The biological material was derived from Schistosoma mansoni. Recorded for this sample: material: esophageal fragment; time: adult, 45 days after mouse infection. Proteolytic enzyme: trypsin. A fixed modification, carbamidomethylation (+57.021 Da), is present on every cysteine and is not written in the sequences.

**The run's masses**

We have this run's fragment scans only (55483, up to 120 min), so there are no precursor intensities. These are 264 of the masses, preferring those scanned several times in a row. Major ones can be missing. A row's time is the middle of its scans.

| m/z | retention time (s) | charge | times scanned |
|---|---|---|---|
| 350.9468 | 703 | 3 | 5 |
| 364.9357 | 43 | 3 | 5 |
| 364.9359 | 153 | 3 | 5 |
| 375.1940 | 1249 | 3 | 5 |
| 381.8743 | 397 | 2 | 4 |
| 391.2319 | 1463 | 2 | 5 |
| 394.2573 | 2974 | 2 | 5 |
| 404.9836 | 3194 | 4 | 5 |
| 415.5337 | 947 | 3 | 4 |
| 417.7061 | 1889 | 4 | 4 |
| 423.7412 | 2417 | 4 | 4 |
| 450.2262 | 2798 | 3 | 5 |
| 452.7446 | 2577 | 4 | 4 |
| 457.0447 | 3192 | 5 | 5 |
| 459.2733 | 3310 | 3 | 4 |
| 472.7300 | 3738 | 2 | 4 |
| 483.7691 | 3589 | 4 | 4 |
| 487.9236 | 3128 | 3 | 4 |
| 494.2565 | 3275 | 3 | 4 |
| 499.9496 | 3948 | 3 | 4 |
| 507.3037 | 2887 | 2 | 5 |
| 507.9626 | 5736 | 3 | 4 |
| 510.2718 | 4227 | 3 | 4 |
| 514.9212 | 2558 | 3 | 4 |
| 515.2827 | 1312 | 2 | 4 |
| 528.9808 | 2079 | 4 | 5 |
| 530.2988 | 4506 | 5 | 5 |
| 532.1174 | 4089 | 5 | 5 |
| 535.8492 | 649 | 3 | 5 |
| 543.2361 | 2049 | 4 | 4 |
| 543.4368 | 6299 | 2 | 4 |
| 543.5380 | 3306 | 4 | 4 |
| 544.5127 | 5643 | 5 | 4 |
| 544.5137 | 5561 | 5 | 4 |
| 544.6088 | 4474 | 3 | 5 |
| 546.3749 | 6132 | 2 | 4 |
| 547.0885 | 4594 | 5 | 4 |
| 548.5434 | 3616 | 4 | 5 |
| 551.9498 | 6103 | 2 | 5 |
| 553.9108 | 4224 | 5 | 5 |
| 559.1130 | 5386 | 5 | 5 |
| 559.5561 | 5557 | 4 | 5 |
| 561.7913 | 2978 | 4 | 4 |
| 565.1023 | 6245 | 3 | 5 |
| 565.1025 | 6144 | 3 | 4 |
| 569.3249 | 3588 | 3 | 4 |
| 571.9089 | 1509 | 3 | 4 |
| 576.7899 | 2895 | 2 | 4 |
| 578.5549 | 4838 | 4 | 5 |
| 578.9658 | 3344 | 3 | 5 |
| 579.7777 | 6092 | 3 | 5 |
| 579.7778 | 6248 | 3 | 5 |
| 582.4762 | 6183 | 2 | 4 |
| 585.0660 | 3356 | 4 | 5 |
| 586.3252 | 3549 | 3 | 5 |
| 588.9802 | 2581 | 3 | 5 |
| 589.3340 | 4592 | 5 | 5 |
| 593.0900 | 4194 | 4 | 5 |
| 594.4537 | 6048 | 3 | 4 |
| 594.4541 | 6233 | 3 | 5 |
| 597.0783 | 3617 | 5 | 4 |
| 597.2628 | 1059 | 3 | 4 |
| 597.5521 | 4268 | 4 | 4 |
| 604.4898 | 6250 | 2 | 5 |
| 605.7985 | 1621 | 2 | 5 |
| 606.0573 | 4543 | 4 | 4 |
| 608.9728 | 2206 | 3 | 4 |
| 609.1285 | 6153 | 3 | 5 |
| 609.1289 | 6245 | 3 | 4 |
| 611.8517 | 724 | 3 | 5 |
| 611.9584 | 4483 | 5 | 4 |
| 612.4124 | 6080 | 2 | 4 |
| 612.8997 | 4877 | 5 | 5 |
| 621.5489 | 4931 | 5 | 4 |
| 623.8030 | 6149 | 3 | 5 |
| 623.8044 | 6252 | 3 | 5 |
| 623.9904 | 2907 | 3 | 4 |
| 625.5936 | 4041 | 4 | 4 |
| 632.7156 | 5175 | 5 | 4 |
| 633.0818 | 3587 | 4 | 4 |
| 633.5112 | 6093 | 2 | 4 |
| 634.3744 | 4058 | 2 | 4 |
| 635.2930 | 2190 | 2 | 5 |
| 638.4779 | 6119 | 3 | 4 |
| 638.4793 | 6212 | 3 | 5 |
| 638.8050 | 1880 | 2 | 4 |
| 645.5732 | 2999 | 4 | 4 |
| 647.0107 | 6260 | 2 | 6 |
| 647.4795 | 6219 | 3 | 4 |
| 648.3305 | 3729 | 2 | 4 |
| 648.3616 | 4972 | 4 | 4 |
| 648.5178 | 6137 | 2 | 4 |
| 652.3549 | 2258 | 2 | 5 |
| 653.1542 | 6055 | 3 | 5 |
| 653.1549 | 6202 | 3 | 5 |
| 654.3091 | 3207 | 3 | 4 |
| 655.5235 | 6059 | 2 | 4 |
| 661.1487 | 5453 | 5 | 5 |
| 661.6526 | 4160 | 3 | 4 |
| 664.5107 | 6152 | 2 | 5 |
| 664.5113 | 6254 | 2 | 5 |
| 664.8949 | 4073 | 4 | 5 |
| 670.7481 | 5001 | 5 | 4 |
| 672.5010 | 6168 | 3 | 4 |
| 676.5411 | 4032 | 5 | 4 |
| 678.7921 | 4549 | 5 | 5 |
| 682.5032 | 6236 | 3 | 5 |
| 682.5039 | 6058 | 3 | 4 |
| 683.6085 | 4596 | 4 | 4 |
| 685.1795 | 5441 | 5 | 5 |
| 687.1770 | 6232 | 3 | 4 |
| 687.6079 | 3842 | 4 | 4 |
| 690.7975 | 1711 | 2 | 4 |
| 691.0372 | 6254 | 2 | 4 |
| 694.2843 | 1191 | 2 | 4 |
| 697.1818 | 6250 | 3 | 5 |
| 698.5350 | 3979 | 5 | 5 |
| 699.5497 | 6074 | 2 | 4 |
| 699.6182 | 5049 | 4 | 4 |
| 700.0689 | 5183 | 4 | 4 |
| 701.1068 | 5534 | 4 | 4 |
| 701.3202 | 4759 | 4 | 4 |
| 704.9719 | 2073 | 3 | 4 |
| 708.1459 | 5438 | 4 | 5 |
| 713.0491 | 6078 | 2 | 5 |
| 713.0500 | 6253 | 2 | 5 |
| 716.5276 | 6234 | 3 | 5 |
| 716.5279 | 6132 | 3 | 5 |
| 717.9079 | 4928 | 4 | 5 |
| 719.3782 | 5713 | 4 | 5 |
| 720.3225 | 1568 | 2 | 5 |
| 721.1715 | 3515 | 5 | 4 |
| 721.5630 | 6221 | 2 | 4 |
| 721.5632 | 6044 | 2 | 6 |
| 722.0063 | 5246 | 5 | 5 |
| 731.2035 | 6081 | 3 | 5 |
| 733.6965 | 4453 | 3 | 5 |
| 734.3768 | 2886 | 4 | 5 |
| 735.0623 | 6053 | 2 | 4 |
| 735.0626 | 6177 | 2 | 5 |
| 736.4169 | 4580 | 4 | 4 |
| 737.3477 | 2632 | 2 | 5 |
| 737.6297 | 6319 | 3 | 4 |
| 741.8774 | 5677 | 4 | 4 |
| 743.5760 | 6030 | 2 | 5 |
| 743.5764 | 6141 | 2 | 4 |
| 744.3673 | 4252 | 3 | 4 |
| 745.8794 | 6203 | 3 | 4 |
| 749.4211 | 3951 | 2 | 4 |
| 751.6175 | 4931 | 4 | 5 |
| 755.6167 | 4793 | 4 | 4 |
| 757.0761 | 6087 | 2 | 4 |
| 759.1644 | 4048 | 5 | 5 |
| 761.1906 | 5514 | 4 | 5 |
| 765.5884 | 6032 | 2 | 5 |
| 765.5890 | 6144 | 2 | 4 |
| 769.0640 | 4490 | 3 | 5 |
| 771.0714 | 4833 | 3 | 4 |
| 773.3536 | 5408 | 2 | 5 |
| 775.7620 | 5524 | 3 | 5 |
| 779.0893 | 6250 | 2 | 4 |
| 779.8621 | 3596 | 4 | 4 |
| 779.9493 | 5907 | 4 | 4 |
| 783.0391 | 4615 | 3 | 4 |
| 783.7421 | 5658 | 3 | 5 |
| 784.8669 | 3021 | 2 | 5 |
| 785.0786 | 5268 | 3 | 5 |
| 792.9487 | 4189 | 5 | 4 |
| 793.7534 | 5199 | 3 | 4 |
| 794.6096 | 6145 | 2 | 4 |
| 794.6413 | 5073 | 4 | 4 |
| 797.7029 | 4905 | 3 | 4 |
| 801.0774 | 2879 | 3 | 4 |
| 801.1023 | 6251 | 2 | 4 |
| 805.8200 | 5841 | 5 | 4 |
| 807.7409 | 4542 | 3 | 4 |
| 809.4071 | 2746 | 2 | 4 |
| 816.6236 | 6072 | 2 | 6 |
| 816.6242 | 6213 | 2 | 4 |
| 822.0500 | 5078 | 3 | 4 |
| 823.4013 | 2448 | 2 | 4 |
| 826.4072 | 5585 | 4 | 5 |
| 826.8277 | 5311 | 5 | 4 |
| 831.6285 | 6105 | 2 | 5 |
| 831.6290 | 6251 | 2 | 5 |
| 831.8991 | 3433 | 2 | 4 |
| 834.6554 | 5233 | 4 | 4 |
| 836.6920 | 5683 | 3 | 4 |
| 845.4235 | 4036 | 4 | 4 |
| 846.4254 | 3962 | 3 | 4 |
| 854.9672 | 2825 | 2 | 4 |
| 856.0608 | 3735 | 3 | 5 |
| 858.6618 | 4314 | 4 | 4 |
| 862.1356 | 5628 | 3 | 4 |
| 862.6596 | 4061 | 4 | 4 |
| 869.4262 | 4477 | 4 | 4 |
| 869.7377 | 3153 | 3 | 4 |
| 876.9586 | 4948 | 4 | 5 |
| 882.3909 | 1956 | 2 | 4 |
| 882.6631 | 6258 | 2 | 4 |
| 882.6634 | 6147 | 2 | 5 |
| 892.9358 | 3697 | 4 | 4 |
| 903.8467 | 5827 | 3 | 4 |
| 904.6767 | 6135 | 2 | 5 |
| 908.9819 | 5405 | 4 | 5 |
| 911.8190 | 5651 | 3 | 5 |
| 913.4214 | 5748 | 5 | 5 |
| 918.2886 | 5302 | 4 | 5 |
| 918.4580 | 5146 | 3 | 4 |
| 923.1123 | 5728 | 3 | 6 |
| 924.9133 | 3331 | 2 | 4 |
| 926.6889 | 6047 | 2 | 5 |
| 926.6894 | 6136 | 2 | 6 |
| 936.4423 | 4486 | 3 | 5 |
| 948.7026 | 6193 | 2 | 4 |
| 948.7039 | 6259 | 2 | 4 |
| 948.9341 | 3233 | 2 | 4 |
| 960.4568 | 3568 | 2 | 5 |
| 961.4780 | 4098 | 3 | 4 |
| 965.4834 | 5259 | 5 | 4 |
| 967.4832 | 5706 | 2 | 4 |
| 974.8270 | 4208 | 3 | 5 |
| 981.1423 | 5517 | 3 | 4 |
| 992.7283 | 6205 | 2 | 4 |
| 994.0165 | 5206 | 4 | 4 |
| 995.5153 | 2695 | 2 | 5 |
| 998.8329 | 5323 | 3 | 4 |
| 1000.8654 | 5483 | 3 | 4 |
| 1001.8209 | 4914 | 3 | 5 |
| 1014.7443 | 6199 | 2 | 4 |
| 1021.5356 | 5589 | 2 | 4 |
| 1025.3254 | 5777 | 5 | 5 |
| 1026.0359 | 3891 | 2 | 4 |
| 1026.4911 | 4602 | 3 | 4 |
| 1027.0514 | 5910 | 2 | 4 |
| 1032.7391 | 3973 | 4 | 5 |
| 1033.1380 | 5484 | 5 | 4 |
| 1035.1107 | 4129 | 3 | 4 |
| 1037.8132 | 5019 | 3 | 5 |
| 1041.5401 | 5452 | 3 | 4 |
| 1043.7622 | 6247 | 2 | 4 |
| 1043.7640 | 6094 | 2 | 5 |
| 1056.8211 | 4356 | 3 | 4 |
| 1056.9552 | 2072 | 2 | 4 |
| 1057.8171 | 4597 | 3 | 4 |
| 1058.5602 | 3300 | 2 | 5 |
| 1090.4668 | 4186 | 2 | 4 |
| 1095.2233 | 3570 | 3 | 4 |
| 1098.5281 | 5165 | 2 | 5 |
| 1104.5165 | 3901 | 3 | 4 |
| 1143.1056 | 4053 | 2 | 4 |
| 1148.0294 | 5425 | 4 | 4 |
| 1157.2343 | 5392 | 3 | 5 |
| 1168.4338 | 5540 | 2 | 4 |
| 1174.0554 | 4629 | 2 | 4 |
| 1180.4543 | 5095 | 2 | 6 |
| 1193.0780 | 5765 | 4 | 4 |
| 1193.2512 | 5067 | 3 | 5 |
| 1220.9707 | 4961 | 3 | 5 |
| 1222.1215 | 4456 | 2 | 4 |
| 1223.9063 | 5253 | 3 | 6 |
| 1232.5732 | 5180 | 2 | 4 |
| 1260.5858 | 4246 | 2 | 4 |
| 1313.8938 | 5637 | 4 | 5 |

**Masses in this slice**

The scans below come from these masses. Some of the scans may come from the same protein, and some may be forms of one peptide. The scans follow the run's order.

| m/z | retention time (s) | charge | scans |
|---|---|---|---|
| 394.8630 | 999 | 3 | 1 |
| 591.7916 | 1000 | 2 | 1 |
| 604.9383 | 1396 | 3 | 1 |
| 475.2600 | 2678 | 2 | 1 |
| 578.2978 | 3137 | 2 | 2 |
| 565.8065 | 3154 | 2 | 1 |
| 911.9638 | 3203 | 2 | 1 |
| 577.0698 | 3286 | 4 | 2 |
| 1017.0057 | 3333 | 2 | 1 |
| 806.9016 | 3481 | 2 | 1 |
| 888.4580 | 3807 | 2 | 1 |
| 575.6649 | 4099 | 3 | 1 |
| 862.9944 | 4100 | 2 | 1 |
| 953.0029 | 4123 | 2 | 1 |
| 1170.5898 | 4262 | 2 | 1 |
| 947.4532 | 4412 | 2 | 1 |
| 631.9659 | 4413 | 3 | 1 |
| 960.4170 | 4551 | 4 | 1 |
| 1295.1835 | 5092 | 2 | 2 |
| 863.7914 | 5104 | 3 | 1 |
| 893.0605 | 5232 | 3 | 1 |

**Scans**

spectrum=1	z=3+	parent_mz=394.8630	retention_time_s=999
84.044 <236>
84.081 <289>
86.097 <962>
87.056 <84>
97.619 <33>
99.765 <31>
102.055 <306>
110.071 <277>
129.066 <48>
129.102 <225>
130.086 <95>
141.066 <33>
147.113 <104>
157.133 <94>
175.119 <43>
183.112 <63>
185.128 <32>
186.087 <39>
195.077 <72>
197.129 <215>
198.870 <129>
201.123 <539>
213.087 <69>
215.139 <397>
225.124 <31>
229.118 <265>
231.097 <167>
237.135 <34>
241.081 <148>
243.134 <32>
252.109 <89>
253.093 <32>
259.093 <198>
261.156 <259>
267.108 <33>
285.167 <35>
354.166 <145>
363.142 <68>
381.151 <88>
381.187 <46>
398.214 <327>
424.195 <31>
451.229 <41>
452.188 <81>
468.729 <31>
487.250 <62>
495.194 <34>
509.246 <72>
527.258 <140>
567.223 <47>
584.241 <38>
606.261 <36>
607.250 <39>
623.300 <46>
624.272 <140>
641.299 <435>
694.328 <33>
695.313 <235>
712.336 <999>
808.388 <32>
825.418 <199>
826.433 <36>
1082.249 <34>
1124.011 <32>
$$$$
Candidate: VEELANEHNK [0.99]
Assignments: y1 +K at 147.11, y2 +N at 261.16, y3 +H at 398.21, y4 +E at 527.26, y5 +N at 641.30, y6 +A at 712.34, y7 +L at 825.42, b2 +VE at 229.12, y1-18 at 129.10, y1-17 at 130.09, y3-17 at 381.19, y4-18 at 509.25, y5-17 at 624.27, y6-18 at 694.33, y6-17 at 695.31, y7-17 at 808.39, y8-18(2+) at 468.73, a2 at 201.12, internal LA-28 at 157.13, internal LA at 185.13, internal AN at 186.09, internal EL-28 at 215.14, internal EL-18 at 225.12, internal EE-28 at 231.10, internal EE-18 at 241.08, internal EL at 243.13, internal HN at 252.11, internal EE at 259.09, internal EH at 267.11, internal NEH-18 at 363.14, internal NEH at 381.15, internal ANEH at 452.19, internal NEHN at 495.19, E-18 immonium at 84.04, K-17 immonium at 84.08, L/I immonium at 86.10, N immonium at 87.06, E immonium at 102.06, H immonium at 110.07

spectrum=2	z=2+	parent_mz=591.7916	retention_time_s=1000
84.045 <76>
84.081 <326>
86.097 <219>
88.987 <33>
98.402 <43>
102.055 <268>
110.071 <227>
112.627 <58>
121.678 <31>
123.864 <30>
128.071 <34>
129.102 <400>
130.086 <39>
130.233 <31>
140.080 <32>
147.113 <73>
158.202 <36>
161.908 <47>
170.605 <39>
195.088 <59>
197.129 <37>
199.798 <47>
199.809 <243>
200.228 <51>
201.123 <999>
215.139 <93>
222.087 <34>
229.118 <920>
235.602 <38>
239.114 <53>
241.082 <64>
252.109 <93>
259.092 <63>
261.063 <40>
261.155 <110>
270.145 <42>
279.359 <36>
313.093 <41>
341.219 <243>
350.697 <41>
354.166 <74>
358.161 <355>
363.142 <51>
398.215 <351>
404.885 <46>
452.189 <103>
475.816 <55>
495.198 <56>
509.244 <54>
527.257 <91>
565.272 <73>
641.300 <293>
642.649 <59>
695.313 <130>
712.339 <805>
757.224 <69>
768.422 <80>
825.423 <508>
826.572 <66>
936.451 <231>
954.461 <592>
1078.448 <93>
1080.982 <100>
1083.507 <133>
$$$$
Same neutral mass as scan 1, at another charge and at about the same time. Recurring here: that scan's b2, y1, y2, y3, y4, y5, y6 and y7.
Candidate: VEELANEHNK [0.99]
Assignments: y1 +K at 147.11, y2 +N at 261.16, y3 +H at 398.22, y4 +E at 527.26, y5 +N at 641.30, y6 +A at 712.34, y7 +L at 825.42, y8 +E at 954.46, y9 +E at 1083.51, b2 +VE at 229.12, b3 +E at 358.16, y1-18 at 129.10, y1-17 at 130.09, y4-18 at 509.24, y6-17 at 695.31, y8-18 at 936.45, a2 at 201.12, internal EE-18 at 241.08, internal HN at 252.11, internal EE at 259.09, internal ANEH at 452.19, internal NEHN at 495.20, E-18 immonium at 84.05, K-17 immonium at 84.08, L/I immonium at 86.10, E immonium at 102.06, H immonium at 110.07

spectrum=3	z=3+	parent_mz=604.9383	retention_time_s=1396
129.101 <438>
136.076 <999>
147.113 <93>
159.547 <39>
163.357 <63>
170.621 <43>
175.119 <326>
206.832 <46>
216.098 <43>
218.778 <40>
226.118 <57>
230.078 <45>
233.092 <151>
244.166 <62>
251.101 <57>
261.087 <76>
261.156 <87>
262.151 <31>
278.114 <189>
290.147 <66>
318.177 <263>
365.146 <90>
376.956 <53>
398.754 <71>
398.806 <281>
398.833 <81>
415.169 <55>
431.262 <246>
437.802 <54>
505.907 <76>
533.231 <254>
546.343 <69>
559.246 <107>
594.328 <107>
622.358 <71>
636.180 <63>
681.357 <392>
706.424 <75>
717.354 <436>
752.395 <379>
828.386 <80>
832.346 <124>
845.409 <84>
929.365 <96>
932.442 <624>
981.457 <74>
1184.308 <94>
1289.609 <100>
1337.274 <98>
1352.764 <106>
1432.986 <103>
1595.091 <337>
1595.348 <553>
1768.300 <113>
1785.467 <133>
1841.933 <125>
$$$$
Candidate: KGGDNSTGDNDASYLGNK [0.99]
Assignments: y1 +K at 147.11, y2 +N at 261.16, y3 +G at 318.18, y4 +L at 431.26, y5 +Y at 594.33, y6 +S at 681.36, y7 +A at 752.40, y9 +ND at 981.46, b6 at 559.25, b9 +TGD at 832.35, y1-18 at 129.10, b3-17 at 226.12, b10-17 at 929.37, internal GGD at 230.08, Y immonium at 136.08

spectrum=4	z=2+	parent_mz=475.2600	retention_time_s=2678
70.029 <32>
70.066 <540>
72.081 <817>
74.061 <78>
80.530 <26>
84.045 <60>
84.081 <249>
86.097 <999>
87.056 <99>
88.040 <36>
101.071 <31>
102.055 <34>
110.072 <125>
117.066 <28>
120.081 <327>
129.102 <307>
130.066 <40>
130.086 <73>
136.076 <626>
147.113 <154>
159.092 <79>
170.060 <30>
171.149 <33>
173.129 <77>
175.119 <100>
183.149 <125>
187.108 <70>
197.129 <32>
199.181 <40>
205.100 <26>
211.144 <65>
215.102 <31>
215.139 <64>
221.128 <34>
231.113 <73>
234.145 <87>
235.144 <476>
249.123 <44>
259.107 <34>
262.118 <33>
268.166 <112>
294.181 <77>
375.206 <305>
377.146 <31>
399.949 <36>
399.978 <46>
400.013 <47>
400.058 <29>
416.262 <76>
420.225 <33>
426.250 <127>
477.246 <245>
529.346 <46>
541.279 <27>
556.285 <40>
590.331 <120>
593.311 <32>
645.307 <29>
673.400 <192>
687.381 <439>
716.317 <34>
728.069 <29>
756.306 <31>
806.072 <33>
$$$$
Candidate: YVPLGWSK [0.99]
Assignments: y1 +K at 147.11, y2 +S at 234.15, y3 +W at 420.23, y4 +G at 477.25, y5 +L at 590.33, y6 +P at 687.38, y1-18 at 129.10, y1-17 at 130.09, a2 at 235.14, internal PL-28 at 183.15, internal VP at 197.13, internal PL at 211.14, internal PLG at 268.17, internal PLGWS at 541.28, P immonium at 70.07, V immonium at 72.08, K-17 immonium at 84.08, L/I immonium at 86.10, Y immonium at 136.08, W immonium at 159.09

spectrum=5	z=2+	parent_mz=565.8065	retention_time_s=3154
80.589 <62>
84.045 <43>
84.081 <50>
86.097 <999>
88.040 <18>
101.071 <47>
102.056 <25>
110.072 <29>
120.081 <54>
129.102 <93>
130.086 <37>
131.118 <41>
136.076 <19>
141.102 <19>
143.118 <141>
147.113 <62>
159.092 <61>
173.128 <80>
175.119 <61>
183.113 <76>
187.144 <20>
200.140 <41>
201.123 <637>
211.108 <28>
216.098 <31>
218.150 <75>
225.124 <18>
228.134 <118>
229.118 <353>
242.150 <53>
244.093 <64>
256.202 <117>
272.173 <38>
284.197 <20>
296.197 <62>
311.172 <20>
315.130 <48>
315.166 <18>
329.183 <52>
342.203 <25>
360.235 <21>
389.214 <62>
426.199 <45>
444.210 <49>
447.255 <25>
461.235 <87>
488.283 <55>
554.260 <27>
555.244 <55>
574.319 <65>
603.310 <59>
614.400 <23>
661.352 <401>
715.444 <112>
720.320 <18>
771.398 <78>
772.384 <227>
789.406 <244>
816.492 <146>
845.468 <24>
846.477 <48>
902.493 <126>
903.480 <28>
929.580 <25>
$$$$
Candidate: DLLQSLNEAK [0.99]
Assignments: y1 +K at 147.11, y2 +A at 218.15, y4 +NE at 461.24, y5 +L at 574.32, y6 +S at 661.35, y7 +Q at 789.41, y8 +L at 902.49, b2 +DL at 229.12, b3 +L at 342.20, y1-18 at 129.10, y1-17 at 130.09, y2-18 at 200.14, y3-18 at 329.18, y4-17 at 444.21, y7-18 at 771.40, y7-17 at 772.38, b2-18 at 211.11, a1 at 88.04, a2 at 201.12, internal QS at 216.10, internal LN at 228.13, internal LQ at 242.15, internal NE at 244.09, internal NEA at 315.13, internal SLN at 315.17, E-18 immonium at 84.05, K-17 immonium at 84.08, L/I immonium at 86.10, Q immonium at 101.07, E immonium at 102.06

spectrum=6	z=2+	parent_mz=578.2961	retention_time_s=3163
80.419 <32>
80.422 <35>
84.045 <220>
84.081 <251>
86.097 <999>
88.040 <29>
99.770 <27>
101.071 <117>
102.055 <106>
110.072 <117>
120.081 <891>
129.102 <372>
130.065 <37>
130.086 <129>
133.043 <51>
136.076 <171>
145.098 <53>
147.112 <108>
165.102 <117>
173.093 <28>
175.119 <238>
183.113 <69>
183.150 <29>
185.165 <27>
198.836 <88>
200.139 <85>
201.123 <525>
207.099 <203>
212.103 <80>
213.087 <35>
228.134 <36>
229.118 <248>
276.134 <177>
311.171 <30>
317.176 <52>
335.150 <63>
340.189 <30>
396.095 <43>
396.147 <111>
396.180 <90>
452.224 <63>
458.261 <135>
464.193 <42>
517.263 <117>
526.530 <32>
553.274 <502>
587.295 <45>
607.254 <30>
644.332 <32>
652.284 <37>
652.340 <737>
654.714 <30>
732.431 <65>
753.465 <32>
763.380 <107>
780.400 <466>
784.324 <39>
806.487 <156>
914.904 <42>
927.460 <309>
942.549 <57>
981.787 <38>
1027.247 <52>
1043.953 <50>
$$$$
Candidate: DLFQVTYNR [0.99]
Assignments: y1 +R at 175.12, y3 +YN at 452.22, y4 +T at 553.27, y5 +V at 652.34, y6 +Q at 780.40, y7 +F at 927.46, b2 +DL at 229.12, y6-17 at 763.38, a1 at 88.04, a2 at 201.12, internal QV-28 at 200.14, internal QV at 228.13, internal FQ at 276.13, Q-17 immonium at 84.05, L/I immonium at 86.10, Q immonium at 101.07, F immonium at 120.08, Y immonium at 136.08

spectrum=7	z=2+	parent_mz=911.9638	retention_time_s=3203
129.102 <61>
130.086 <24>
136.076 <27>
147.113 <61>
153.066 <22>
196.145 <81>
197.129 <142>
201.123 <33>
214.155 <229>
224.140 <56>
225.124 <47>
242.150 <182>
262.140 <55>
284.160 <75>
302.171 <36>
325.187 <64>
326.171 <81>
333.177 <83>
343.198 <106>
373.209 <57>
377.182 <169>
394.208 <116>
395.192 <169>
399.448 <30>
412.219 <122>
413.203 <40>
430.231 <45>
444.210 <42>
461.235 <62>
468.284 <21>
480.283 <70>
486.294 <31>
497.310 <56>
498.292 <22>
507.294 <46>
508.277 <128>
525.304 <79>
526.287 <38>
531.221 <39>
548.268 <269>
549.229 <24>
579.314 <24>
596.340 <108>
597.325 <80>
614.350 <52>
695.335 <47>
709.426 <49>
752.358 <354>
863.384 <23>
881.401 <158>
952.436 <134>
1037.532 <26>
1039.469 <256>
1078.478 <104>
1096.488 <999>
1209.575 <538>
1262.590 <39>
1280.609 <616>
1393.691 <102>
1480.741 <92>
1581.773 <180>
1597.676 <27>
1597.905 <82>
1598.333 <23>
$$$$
Candidate: QLTSIAIGSAEGFSQADK [0.99]
Assignments: y1 +K at 147.11, y2 +D at 262.14, y3 +A at 333.18, y4 +Q at 461.24, y5 +S at 548.27, y6 +F at 695.34, y7 +G at 752.36, y8 +E at 881.40, y9 +A at 952.44, y10 +S at 1039.47, y11 +G at 1096.49, y12 +I at 1209.58, y13 +A at 1280.61, y14 +I at 1393.69, y16 +TS at 1581.77, b2 +QL at 242.15, b3 +T at 343.20, b4 +S at 430.23, b6 +IA at 614.35, y1-18 at 129.10, y1-17 at 130.09, y4-17 at 444.21, y8-18 at 863.38, y11-18 at 1078.48, y13-18 at 1262.59, b2-18 at 224.14, b2-17 at 225.12, b3-18 at 325.19, b3-17 at 326.17, b4-18 at 412.22, b4-17 at 413.20, b5-18 at 525.30, b5-17 at 526.29, b6-18 at 596.34, b6-17 at 597.33, b7-18 at 709.43, a2 at 214.16, internal SI at 201.12, internal LTS-18 at 284.16, internal LTS at 302.17, internal TSIA at 373.21

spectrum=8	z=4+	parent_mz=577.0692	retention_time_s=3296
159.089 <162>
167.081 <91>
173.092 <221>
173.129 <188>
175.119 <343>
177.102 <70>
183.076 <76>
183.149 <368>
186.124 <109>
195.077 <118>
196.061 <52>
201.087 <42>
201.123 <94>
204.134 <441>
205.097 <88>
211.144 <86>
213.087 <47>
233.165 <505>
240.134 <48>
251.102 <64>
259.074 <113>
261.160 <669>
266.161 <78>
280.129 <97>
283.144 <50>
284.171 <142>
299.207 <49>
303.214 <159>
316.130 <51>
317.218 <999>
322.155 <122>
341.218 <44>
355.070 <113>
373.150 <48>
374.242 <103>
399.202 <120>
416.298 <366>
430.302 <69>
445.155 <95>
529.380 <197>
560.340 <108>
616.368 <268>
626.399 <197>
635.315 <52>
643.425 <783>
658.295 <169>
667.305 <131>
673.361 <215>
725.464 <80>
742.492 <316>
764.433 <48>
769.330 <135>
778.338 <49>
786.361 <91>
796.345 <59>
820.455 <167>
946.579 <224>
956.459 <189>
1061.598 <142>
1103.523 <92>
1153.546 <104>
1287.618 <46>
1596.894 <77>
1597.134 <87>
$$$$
Candidate: no peptide assigned

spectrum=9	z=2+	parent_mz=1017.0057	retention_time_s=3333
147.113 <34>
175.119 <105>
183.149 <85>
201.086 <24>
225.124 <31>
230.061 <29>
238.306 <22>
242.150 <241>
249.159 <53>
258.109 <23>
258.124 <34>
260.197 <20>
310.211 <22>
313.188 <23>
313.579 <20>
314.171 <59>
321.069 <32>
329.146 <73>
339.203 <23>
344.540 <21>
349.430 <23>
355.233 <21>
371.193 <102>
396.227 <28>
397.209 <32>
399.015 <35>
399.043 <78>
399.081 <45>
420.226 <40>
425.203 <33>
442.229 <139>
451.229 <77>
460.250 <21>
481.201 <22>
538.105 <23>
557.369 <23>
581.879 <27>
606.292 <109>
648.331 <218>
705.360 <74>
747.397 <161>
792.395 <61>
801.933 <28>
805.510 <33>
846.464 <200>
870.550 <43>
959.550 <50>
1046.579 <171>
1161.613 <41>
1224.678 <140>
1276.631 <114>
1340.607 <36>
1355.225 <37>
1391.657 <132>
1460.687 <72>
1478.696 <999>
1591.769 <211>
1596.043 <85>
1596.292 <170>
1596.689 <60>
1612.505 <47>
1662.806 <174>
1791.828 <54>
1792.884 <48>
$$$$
Candidate: LQEAISDDDSIVVSTGLDR [0.99]
Assignments: y1 +R at 175.12, y4 +GLD at 460.25, y6 +ST at 648.33, y7 +V at 747.40, y8 +V at 846.46, y9 +I at 959.55, y10 +S at 1046.58, y11 +D at 1161.61, y12 +D at 1276.63, y13 +D at 1391.66, y14 +S at 1478.70, y15 +I at 1591.77, y16 +A at 1662.81, y17 +E at 1791.83, b2 +LQ at 242.15, b3 +E at 371.19, b4 +A at 442.23, y14-18 at 1460.69, b2-17 at 225.12, b4-17 at 425.20, internal EA at 201.09, internal QE at 258.11, internal EAI at 314.17, internal QEA at 329.15
Probable second peptide in the scan: WACCPIPQAVCCSDGEHCCPNGYTCDLSVGECIK (4+), giving y1 at 147.11, b2 at 258.12, y2 at 260.20, y3 at 420.23, y5 at 606.29, y6 at 705.36, y7 at 792.40

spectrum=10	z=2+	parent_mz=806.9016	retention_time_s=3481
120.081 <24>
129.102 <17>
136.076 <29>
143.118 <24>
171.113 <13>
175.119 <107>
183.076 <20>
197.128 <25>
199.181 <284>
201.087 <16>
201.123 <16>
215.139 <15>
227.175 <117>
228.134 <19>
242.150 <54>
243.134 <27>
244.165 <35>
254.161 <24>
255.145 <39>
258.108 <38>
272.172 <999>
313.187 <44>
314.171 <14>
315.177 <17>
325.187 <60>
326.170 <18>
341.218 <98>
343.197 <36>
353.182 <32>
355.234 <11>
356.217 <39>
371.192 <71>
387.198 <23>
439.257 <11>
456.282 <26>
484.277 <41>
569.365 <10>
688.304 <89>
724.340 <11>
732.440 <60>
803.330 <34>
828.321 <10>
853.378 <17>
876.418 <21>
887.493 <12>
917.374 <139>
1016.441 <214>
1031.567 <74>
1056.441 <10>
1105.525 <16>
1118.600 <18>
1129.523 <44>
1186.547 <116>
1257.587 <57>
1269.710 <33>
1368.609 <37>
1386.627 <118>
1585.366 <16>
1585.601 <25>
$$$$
Candidate: LIEAGIVNDWDDPR [0.99]
Assignments: y1 +R at 175.12, y2 +P at 272.17, y3 +D at 387.20, y5 +WD at 688.30, y6 +D at 803.33, y7 +N at 917.37, y8 +V at 1016.44, y9 +I at 1129.52, y10 +G at 1186.55, y11 +A at 1257.59, y12 +E at 1386.63, b2 +LI at 227.18, b3 +E at 356.22, b5 +AG at 484.28, y2-18 at 254.16, y2-17 at 255.15, y12-18 at 1368.61, a2 at 199.18, a5 at 456.28, internal GI-28 at 143.12, internal GI at 171.11, internal EA-18 at 183.08, internal EA at 201.09, internal IE-28 at 215.14, internal AGI at 242.15, internal IE at 243.13, internal EAG at 258.11, internal IEA at 314.17, internal AGIV at 341.22, internal IEAG at 371.19

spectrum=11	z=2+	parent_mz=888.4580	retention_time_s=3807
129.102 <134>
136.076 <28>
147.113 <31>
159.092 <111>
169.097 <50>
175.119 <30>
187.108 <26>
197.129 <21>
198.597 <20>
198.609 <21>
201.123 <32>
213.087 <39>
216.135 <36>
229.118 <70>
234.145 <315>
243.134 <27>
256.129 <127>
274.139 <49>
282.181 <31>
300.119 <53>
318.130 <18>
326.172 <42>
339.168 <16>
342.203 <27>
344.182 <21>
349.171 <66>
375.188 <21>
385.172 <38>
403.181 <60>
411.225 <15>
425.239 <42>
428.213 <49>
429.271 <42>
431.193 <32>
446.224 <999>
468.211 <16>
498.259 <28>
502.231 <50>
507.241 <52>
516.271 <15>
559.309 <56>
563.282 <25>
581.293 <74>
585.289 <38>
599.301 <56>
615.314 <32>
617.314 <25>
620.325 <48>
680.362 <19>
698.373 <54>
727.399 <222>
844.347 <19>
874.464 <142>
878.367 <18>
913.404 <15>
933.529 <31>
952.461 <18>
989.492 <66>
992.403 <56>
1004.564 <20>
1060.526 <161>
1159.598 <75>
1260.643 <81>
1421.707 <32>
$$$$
Candidate: SSVELTVADFPAIPDSK [0.98]
Assignments: y1 +K at 147.11, y2 +S at 234.15, y3 +D at 349.17, y4 +P at 446.22, y5 +I at 559.31, y7 +PA at 727.40, y8 +F at 874.46, y9 +D at 989.49, y10 +A at 1060.53, y11 +V at 1159.60, y12 +T at 1260.64, b3 +SSV at 274.14, b4 +E at 403.18, b5 +L at 516.27, b6 +T at 617.31, y1-18 at 129.10, y2-18 at 216.14, y4-18 at 428.21, b3-18 at 256.13, b4-18 at 385.17, b5-18 at 498.26, b6-18 at 599.30, b7-18 at 698.37, a4 at 375.19, internal PA at 169.10, internal SV at 187.11, internal TV at 201.12, internal PD at 213.09, internal VE at 229.12, internal EL at 243.13, internal PAI at 282.18, internal PDS at 300.12, internal IPD at 326.17, internal VEL at 342.20, internal ELT at 344.18, internal ADFP at 431.19, internal PAIPDS at 581.29

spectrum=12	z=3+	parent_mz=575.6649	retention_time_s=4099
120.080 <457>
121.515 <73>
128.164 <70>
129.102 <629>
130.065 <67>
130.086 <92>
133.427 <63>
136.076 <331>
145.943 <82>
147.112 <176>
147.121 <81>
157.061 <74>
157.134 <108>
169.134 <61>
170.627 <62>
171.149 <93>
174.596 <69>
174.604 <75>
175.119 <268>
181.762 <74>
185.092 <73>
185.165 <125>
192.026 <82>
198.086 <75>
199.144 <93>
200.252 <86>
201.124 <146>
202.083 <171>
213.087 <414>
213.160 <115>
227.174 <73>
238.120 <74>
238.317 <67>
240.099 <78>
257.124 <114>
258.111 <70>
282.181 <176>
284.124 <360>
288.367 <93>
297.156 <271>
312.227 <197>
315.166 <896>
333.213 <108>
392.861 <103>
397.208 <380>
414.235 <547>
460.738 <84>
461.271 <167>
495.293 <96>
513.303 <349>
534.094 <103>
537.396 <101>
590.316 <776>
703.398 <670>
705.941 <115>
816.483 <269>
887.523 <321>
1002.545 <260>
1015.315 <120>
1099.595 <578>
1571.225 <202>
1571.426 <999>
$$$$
Candidate: NSLVVIPDALIEQSVK [0.99]
Assignments: y1 +K at 147.11, y3 +SV at 333.21, y4 +Q at 461.27, y5 +E at 590.32, y6 +I at 703.40, y7 +L at 816.48, y8 +A at 887.52, y9 +D at 1002.55, y10 +P at 1099.60, b2 +NS at 202.08, b3 +L at 315.17, b4 +V at 414.24, b5 +V at 513.30, y1-18 at 129.10, y1-17 at 130.09, b3-18 at 297.16, b4-17 at 397.21, b5-18 at 495.29, internal VV-28 at 171.15, internal PD-28 at 185.09, internal LV-28 at 185.17, internal VV at 199.14, internal SL at 201.12, internal PD at 213.09, internal LV at 213.16, internal LI at 227.17, internal PDA at 284.12, internal LVV at 312.23

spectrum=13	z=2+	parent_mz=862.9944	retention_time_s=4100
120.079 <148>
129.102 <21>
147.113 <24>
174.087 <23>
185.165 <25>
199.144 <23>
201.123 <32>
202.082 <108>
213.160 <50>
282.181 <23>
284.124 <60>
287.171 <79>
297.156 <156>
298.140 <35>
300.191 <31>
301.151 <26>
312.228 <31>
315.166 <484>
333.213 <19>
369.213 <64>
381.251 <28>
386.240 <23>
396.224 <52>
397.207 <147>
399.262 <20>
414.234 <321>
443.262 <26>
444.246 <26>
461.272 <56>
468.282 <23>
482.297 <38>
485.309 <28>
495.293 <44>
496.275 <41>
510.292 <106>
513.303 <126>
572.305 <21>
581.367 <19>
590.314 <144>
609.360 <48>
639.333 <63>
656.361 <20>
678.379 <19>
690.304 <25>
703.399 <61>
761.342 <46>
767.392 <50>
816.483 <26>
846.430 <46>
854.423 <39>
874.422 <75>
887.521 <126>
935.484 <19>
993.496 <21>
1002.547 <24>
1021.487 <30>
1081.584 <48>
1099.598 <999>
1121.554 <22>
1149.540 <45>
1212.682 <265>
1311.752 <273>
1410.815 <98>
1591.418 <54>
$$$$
The same neutral mass as scan 12, in a different charge state and at about the same time. Shared peaks include that scan's y3, y4, y5, y6, y7, y8, y9 and y10.
Candidate: NSLVVIPDALIEQSVK [0.99]
Assignments: y1 +K at 147.11, y3 +SV at 333.21, y4 +Q at 461.27, y5 +E at 590.31, y6 +I at 703.40, y7 +L at 816.48, y8 +A at 887.52, y9 +D at 1002.55, y10 +P at 1099.60, y11 +I at 1212.68, y12 +V at 1311.75, y13 +V at 1410.82, b2 +NS at 202.08, b3 +L at 315.17, b4 +V at 414.23, b5 +V at 513.30, y1-18 at 129.10, y4-18 at 443.26, y4-17 at 444.25, y5-18 at 572.31, y10-18 at 1081.58, b3-18 at 297.16, b3-17 at 298.14, b4-18 at 396.22, b4-17 at 397.21, b5-18 at 495.29, b5-17 at 496.28, b6-17 at 609.36, a2 at 174.09, a3 at 287.17, a4 at 386.24, a5 at 485.31, internal LV-28 at 185.17, internal VV at 199.14, internal SL at 201.12, internal LV at 213.16, internal SLV-18 at 282.18, internal PDA at 284.12, internal SLV at 300.19, internal LVV at 312.23, internal SLVV at 399.26, internal PDALI at 510.29, internal PDALIE at 639.33
Probable second peptide in the scan: FRCPEALFQPSFLGM[+15.9949]ESAGVHETTFNSIMK (4+), giving b5 at 690.30, b6 at 761.34, b7 at 874.42, b8 at 1021.49

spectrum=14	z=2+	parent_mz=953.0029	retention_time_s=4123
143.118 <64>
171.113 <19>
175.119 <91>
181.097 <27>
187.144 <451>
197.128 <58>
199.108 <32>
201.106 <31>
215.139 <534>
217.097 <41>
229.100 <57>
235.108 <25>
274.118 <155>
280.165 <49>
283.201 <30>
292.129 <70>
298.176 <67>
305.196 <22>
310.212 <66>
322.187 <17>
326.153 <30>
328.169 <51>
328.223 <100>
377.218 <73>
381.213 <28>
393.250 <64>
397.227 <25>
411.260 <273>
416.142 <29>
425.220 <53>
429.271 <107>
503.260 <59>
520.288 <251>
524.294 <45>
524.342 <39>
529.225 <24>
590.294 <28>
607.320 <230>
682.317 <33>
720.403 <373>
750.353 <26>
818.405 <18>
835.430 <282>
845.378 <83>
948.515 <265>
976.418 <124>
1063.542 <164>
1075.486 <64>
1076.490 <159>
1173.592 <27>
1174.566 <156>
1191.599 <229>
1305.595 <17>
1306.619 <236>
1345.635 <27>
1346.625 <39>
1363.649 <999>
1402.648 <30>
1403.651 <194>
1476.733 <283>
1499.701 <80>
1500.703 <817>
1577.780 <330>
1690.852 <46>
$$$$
Candidate: TLITIGDQDIDLSPTFR [0.99]
Assignments: y1 +R at 175.12, y2 +F at 322.19, y4 +PT at 520.29, y5 +S at 607.32, y6 +L at 720.40, y7 +D at 835.43, y8 +I at 948.52, y9 +D at 1063.54, y10 +Q at 1191.60, y11 +D at 1306.62, y12 +G at 1363.65, y13 +I at 1476.73, y14 +T at 1577.78, y15 +I at 1690.85, b2 +TL at 215.14, b3 +I at 328.22, b4 +T at 429.27, y4-17 at 503.26, y5-17 at 590.29, y7-17 at 818.41, y10-18 at 1173.59, y10-17 at 1174.57, y12-18 at 1345.64, y12-17 at 1346.63, b2-18 at 197.13, b3-18 at 310.21, b4-18 at 411.26, b5-18 at 524.34, a2 at 187.14, internal IG-28 at 143.12, internal IG at 171.11, internal PT-18 at 181.10, internal PT at 199.11, internal LSP-18 at 280.17, internal LSP at 298.18, internal GDQD at 416.14
Probable second peptide in the scan: FSGIPPMVVMYSQYER (2+), giving b2 at 235.11, b3 at 292.13, y5 at 682.32, y6 at 845.38, y7 at 976.42, y8 at 1075.49, y10 at 1305.60, y11 at 1402.65, y12 at 1499.70

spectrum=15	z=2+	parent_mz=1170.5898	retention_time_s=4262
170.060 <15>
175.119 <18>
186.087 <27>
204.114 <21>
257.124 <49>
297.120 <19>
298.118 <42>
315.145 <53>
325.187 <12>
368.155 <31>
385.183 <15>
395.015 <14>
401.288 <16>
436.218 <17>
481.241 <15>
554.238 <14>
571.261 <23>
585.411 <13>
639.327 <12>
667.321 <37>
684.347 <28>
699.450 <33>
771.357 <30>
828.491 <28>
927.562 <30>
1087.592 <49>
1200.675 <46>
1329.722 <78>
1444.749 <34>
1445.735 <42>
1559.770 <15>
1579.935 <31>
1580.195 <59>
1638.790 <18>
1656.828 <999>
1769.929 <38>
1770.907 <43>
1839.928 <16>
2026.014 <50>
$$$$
Candidate: WQANALPDDELCVENAIILR [0.99]
Assignments: y1 +R at 175.12, y3 +IL at 401.29, y5 +AI at 585.41, y6 +N at 699.45, y7 +E at 828.49, y8 +V at 927.56, y9 +C at 1087.59, y10 +L at 1200.68, y11 +E at 1329.72, y12 +D at 1444.75, y13 +D at 1559.77, y14 +P at 1656.83, y18 at 2026.01, b2 +WQ at 315.15, b5 +ANA at 571.26, b6 +L at 684.35, b2-17 at 298.12, b5-17 at 554.24, b6-17 at 667.32, internal AN at 186.09, internal ANA at 257.12, internal QANA at 385.18

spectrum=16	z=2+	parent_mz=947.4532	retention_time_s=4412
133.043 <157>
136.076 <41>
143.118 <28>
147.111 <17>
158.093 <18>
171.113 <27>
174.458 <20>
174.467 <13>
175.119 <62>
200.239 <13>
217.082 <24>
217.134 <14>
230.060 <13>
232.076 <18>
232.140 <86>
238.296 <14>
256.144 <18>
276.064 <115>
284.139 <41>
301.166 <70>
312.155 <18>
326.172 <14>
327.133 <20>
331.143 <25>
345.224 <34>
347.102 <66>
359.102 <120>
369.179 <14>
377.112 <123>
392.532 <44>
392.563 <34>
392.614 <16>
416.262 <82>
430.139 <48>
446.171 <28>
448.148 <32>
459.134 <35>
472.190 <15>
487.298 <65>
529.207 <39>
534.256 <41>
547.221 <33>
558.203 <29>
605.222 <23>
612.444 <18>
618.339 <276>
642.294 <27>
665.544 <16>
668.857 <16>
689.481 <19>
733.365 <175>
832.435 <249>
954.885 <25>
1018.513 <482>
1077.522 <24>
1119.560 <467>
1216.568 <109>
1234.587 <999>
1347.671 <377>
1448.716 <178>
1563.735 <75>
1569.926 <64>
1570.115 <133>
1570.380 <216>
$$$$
Candidate: VACDTIDTWVDMAALGR [0.90]
Assignments: y1 +R at 175.12, y2 +G at 232.14, y3 +L at 345.22, y4 +A at 416.26, y5 +A at 487.30, y6 +M at 618.34, y7 +D at 733.37, y8 +V at 832.44, y9 +W at 1018.51, y10 +T at 1119.56, y11 +D at 1234.59, y12 +I at 1347.67, y13 +T at 1448.72, y14 +D at 1563.74, b2 +VA at 171.11, b3 +C at 331.14, b4 +D at 446.17, b5 +T at 547.22, y1-17 at 158.09, y11-18 at 1216.57, b5-18 at 529.21, b6-18 at 642.29, a2 at 143.12, internal DT at 217.08, internal AC at 232.08, internal CD at 276.06, internal ACD at 347.10, internal CDT-18 at 359.10, internal CDT at 377.11, internal ACDT at 448.15, C(cam) immonium at 133.04

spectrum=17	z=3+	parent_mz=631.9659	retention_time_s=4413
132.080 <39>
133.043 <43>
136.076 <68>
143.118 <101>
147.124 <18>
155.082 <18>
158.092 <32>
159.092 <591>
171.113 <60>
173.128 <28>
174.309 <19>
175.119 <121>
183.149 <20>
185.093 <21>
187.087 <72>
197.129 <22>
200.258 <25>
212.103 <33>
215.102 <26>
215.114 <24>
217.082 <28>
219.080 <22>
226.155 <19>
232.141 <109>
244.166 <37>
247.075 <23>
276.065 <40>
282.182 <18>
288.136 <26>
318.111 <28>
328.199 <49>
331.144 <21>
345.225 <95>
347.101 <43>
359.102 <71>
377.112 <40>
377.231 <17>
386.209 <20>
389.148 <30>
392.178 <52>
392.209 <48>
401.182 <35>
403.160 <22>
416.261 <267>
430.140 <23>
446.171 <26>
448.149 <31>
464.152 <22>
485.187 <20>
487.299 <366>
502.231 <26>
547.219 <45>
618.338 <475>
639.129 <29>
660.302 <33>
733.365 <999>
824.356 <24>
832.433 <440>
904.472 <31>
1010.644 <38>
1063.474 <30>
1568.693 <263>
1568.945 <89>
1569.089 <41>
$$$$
Same neutral mass as scan 16, in a different charge state and at about the same time. Recurring here: that scan's y1, y2, y3, y4, y5, y6, y7 and y8.
Candidate: VACDTIDTWVDMAALGR [0.99]
Assignments: y1 +R at 175.12, y2 +G at 232.14, y3 +L at 345.23, y4 +A at 416.26, y5 +A at 487.30, y6 +M at 618.34, y7 +D at 733.37, y8 +V at 832.43, b2 +VA at 171.11, b3 +C at 331.14, b4 +D at 446.17, b5 +T at 547.22, b6 +I at 660.30, y1-17 at 158.09, y2-17 at 215.11, y3-17 at 328.20, a2 at 143.12, internal VD at 215.10, internal DT at 217.08, internal DM-28 at 219.08, internal DM at 247.08, internal CD at 276.07, internal TW at 288.14, internal DMA at 318.11, internal ACD at 347.10, internal CDT-18 at 359.10, internal CDT at 377.11, internal DMAA at 389.15, internal WVD at 401.18, internal DTW at 403.16, internal ACDT at 448.15, internal DTWV at 502.23, C(cam) immonium at 133.04, W immonium at 159.09

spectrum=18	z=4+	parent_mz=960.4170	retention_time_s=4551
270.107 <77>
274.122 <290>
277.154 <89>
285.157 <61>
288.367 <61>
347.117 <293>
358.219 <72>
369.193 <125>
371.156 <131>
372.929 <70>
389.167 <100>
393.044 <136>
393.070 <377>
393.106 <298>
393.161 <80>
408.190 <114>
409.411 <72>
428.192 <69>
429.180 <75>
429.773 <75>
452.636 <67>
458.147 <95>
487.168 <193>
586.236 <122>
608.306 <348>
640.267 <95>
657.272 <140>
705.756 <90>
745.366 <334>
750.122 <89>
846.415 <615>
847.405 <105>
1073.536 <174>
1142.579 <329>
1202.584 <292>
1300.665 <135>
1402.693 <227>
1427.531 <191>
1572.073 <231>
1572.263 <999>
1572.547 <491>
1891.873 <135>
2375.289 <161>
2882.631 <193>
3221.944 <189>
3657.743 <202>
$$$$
Candidate: TGTEWCIYPTYDYTHCLCDSIENITHSLCTK [0.90]
Assignments: y3 +CTK at 408.19, y5 +SL at 608.31, y6 +H at 745.37, y7 +T at 846.42, y9 +NI at 1073.54, y10 +E at 1202.58, y12 +SI at 1402.69, b4 at 389.17, b4-18 at 371.16

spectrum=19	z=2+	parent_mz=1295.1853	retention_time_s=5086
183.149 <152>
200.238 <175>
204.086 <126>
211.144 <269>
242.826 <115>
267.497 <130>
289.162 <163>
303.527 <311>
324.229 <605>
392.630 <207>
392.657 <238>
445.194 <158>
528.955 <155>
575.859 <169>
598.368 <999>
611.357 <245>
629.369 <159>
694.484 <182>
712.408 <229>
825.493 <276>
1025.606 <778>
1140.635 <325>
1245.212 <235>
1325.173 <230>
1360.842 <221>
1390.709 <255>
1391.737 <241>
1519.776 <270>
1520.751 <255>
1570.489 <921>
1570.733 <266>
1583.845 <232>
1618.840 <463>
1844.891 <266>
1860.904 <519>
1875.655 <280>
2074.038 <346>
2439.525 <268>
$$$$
Candidate: FGTPLLVQDVESYDSILNPVLNR [0.90]
Assignments: y2 +NR at 289.16, y5 +PVL at 598.37, y6 +N at 712.41, y7 +L at 825.49, y9 +SI at 1025.61, y10 +D at 1140.64, y13 +ESY at 1519.78, y14 +V at 1618.84, b6 at 629.37, y16-17 at 1844.89, b6-18 at 611.36, b17-17 at 1860.90, internal PL-28 at 183.15, internal PL at 211.14, internal PLL at 324.23

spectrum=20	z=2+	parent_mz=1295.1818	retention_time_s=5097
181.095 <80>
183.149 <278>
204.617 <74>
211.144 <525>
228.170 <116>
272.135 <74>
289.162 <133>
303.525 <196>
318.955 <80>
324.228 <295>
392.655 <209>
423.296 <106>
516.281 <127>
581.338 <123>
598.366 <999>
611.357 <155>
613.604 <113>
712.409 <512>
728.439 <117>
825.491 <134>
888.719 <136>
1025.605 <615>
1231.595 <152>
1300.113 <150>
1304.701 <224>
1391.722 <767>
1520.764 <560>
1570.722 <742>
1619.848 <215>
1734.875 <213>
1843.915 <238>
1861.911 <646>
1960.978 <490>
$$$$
Same precursor as scan 19 and at about the same time. The peaks in common include that scan's y2, y5, y6, y7 and y9.
Candidate: FGTPLLVQDVESYDSILNPVLNR [0.90]
Assignments: y2 +NR at 289.16, y5 +PVL at 598.37, y6 +N at 712.41, y7 +L at 825.49, y9 +SI at 1025.61, y16 at 1861.91, y17 +V at 1960.98, b5 at 516.28, b7 +LV at 728.44, y2-17 at 272.14, y5-17 at 581.34, y16-18 at 1843.92, b6-18 at 611.36, internal PL-28 at 183.15, internal PL at 211.14, internal PLL at 324.23, internal PLLV at 423.30

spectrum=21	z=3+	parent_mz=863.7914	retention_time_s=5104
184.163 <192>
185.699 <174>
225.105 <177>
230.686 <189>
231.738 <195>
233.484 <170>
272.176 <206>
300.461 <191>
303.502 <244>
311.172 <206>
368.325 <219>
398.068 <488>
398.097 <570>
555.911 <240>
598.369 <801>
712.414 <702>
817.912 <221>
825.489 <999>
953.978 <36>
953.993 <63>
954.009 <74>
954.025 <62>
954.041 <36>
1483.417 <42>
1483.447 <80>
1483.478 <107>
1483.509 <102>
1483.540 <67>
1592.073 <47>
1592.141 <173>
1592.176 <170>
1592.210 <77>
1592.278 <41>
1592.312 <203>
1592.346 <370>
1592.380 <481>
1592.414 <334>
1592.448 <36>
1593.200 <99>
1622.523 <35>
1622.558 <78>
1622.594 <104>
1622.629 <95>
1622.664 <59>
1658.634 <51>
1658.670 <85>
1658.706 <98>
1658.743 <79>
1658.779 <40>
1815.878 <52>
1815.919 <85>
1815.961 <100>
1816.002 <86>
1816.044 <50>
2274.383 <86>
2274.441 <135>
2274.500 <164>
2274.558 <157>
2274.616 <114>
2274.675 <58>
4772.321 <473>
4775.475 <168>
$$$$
The same neutral mass as scan 20, at another charge and at about the same time. Recurring here: scan 20's y5, y6 and y7.
Candidate: FGTPLLVQDVESYDSILNPVLNR [0.60]
Assignments: y5 at 598.37, y6 +N at 712.41, y7 +L at 825.49, internal NPV at 311.17

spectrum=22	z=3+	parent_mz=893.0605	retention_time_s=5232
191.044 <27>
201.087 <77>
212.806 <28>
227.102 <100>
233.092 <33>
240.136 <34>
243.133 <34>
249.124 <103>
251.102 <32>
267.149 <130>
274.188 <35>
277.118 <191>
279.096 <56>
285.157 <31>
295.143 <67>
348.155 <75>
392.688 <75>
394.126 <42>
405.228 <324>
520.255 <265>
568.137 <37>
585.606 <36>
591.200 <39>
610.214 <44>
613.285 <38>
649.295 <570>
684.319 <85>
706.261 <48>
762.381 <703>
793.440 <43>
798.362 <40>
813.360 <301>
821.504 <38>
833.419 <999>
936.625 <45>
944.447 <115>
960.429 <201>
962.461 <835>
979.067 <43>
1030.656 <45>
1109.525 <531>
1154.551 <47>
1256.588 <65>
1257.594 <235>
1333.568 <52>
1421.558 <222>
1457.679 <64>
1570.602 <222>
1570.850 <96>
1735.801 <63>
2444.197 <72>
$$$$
Candidate: YDDTNPEKEEAEFFEAIEDMVR [0.99]
Assignments: y2 +VR at 274.19, y3 +M at 405.23, y4 +D at 520.26, y5 +E at 649.30, y6 +I at 762.38, y7 +A at 833.42, y8 +E at 962.46, y9 +F at 1109.53, y10 +F at 1256.59, b2 +YD at 279.10, b3 +D at 394.13, b6 +TNP at 706.26, b12 at 1421.56, y8-18 at 944.45, y11-18(2+) at 684.32, b5-18 at 591.20, a2 at 251.10, internal EA at 201.09, internal PE at 227.10, internal IE at 243.13, internal EF-28 at 249.12, internal FF-28 at 267.15, internal EF at 277.12, internal FF at 295.14, internal AEF at 348.16, internal PEKEE at 613.29

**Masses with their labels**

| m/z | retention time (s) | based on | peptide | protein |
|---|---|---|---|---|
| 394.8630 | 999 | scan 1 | VEELANEHNK | Dynein heavy chain, cytoplasmic (A0A3Q0KQP0) |
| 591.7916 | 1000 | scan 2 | VEELANEHNK | Dynein heavy chain, cytoplasmic (A0A3Q0KQP0) |
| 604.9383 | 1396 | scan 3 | KGGDNSTGDNDASYLGNK | Dynein heavy chain, cytoplasmic (A0A3Q0KQP0) |
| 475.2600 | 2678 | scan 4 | YVPLGWSK | Dynein heavy chain, cytoplasmic (A0A3Q0KQP0) |
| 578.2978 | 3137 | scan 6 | DLFQVTYNR | Dynein heavy chain, cytoplasmic (A0A3Q0KQP0) |
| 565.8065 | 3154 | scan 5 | DLLQSLNEAK | Dynein heavy chain, cytoplasmic (A0A3Q0KQP0) |
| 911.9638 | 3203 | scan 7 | QLTSIAIGSAEGFSQADK | Dynein heavy chain, cytoplasmic (A0A3Q0KQP0) |
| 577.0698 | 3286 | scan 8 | no label | - |
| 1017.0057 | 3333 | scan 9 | LQEAISDDDSIVVSTGLDR | Dynein heavy chain, cytoplasmic (A0A3Q0KQP0) |
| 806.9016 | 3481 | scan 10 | LIEAGIVNDWDDPR | glutamine--tRNA ligase (A0A5K4FFE7) |
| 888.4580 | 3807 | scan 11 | SSVELTVADFPAIPDSK | glutamine--tRNA ligase (A0A5K4FFE7) |
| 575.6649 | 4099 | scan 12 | NSLVVIPDALIEQSVK | glutamine--tRNA ligase (A0A5K4FFE7) |
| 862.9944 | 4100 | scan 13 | NSLVVIPDALIEQSVK | glutamine--tRNA ligase (A0A5K4FFE7) |
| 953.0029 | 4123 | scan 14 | TLITIGDQDIDLSPTFR | Dynein heavy chain, cytoplasmic (A0A3Q0KQP0) |
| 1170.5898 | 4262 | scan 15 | WQANALPDDELCVENAIILR | Dynein heavy chain, cytoplasmic (A0A3Q0KQP0) |
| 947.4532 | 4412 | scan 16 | VACDTIDTWVDMAALGR | Dynein heavy chain, cytoplasmic (A0A3Q0KQP0) |
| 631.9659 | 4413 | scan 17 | VACDTIDTWVDMAALGR | Dynein heavy chain, cytoplasmic (A0A3Q0KQP0) |
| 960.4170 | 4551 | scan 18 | TGTEWCIYPTYDYTHCLCDSIENITHSLCTK | glutamine--tRNA ligase (A0A5K4FFE7) |
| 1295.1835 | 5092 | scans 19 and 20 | FGTPLLVQDVESYDSILNPVLNR | Dynein heavy chain, cytoplasmic (A0A3Q0KQP0) |
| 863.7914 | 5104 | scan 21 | FGTPLLVQDVESYDSILNPVLNR (uncertain) | Dynein heavy chain, cytoplasmic (A0A3Q0KQP0), if the peptide is right |
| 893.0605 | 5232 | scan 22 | YDDTNPEKEEAEFFEAIEDMVR | glutamine--tRNA ligase (A0A5K4FFE7) |

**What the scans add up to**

- Scans 1, 2, 3, 4, 5, 6, 7, 9, 14, 15, 16, 17, 19 and 20: 11 peptides of Dynein heavy chain, cytoplasmic (A0A3Q0KQP0). These scans cover residues 3657-3676, 3724-3746, 3755-3771, 3843-3852, 3957-3965, 4018-4035, 4162-4189, 4303-4310, 4321-4337 and 4455-4473 of its 4769 residues. Scan 21 may belong here too.
- Scans 10, 11, 12, 13, 18 and 22: 5 peptides of glutamine--tRNA ligase (A0A5K4FFE7). These scans cover residues 87-108, 213-243, 287-300, 375-391 and 504-519 of its 562 residues.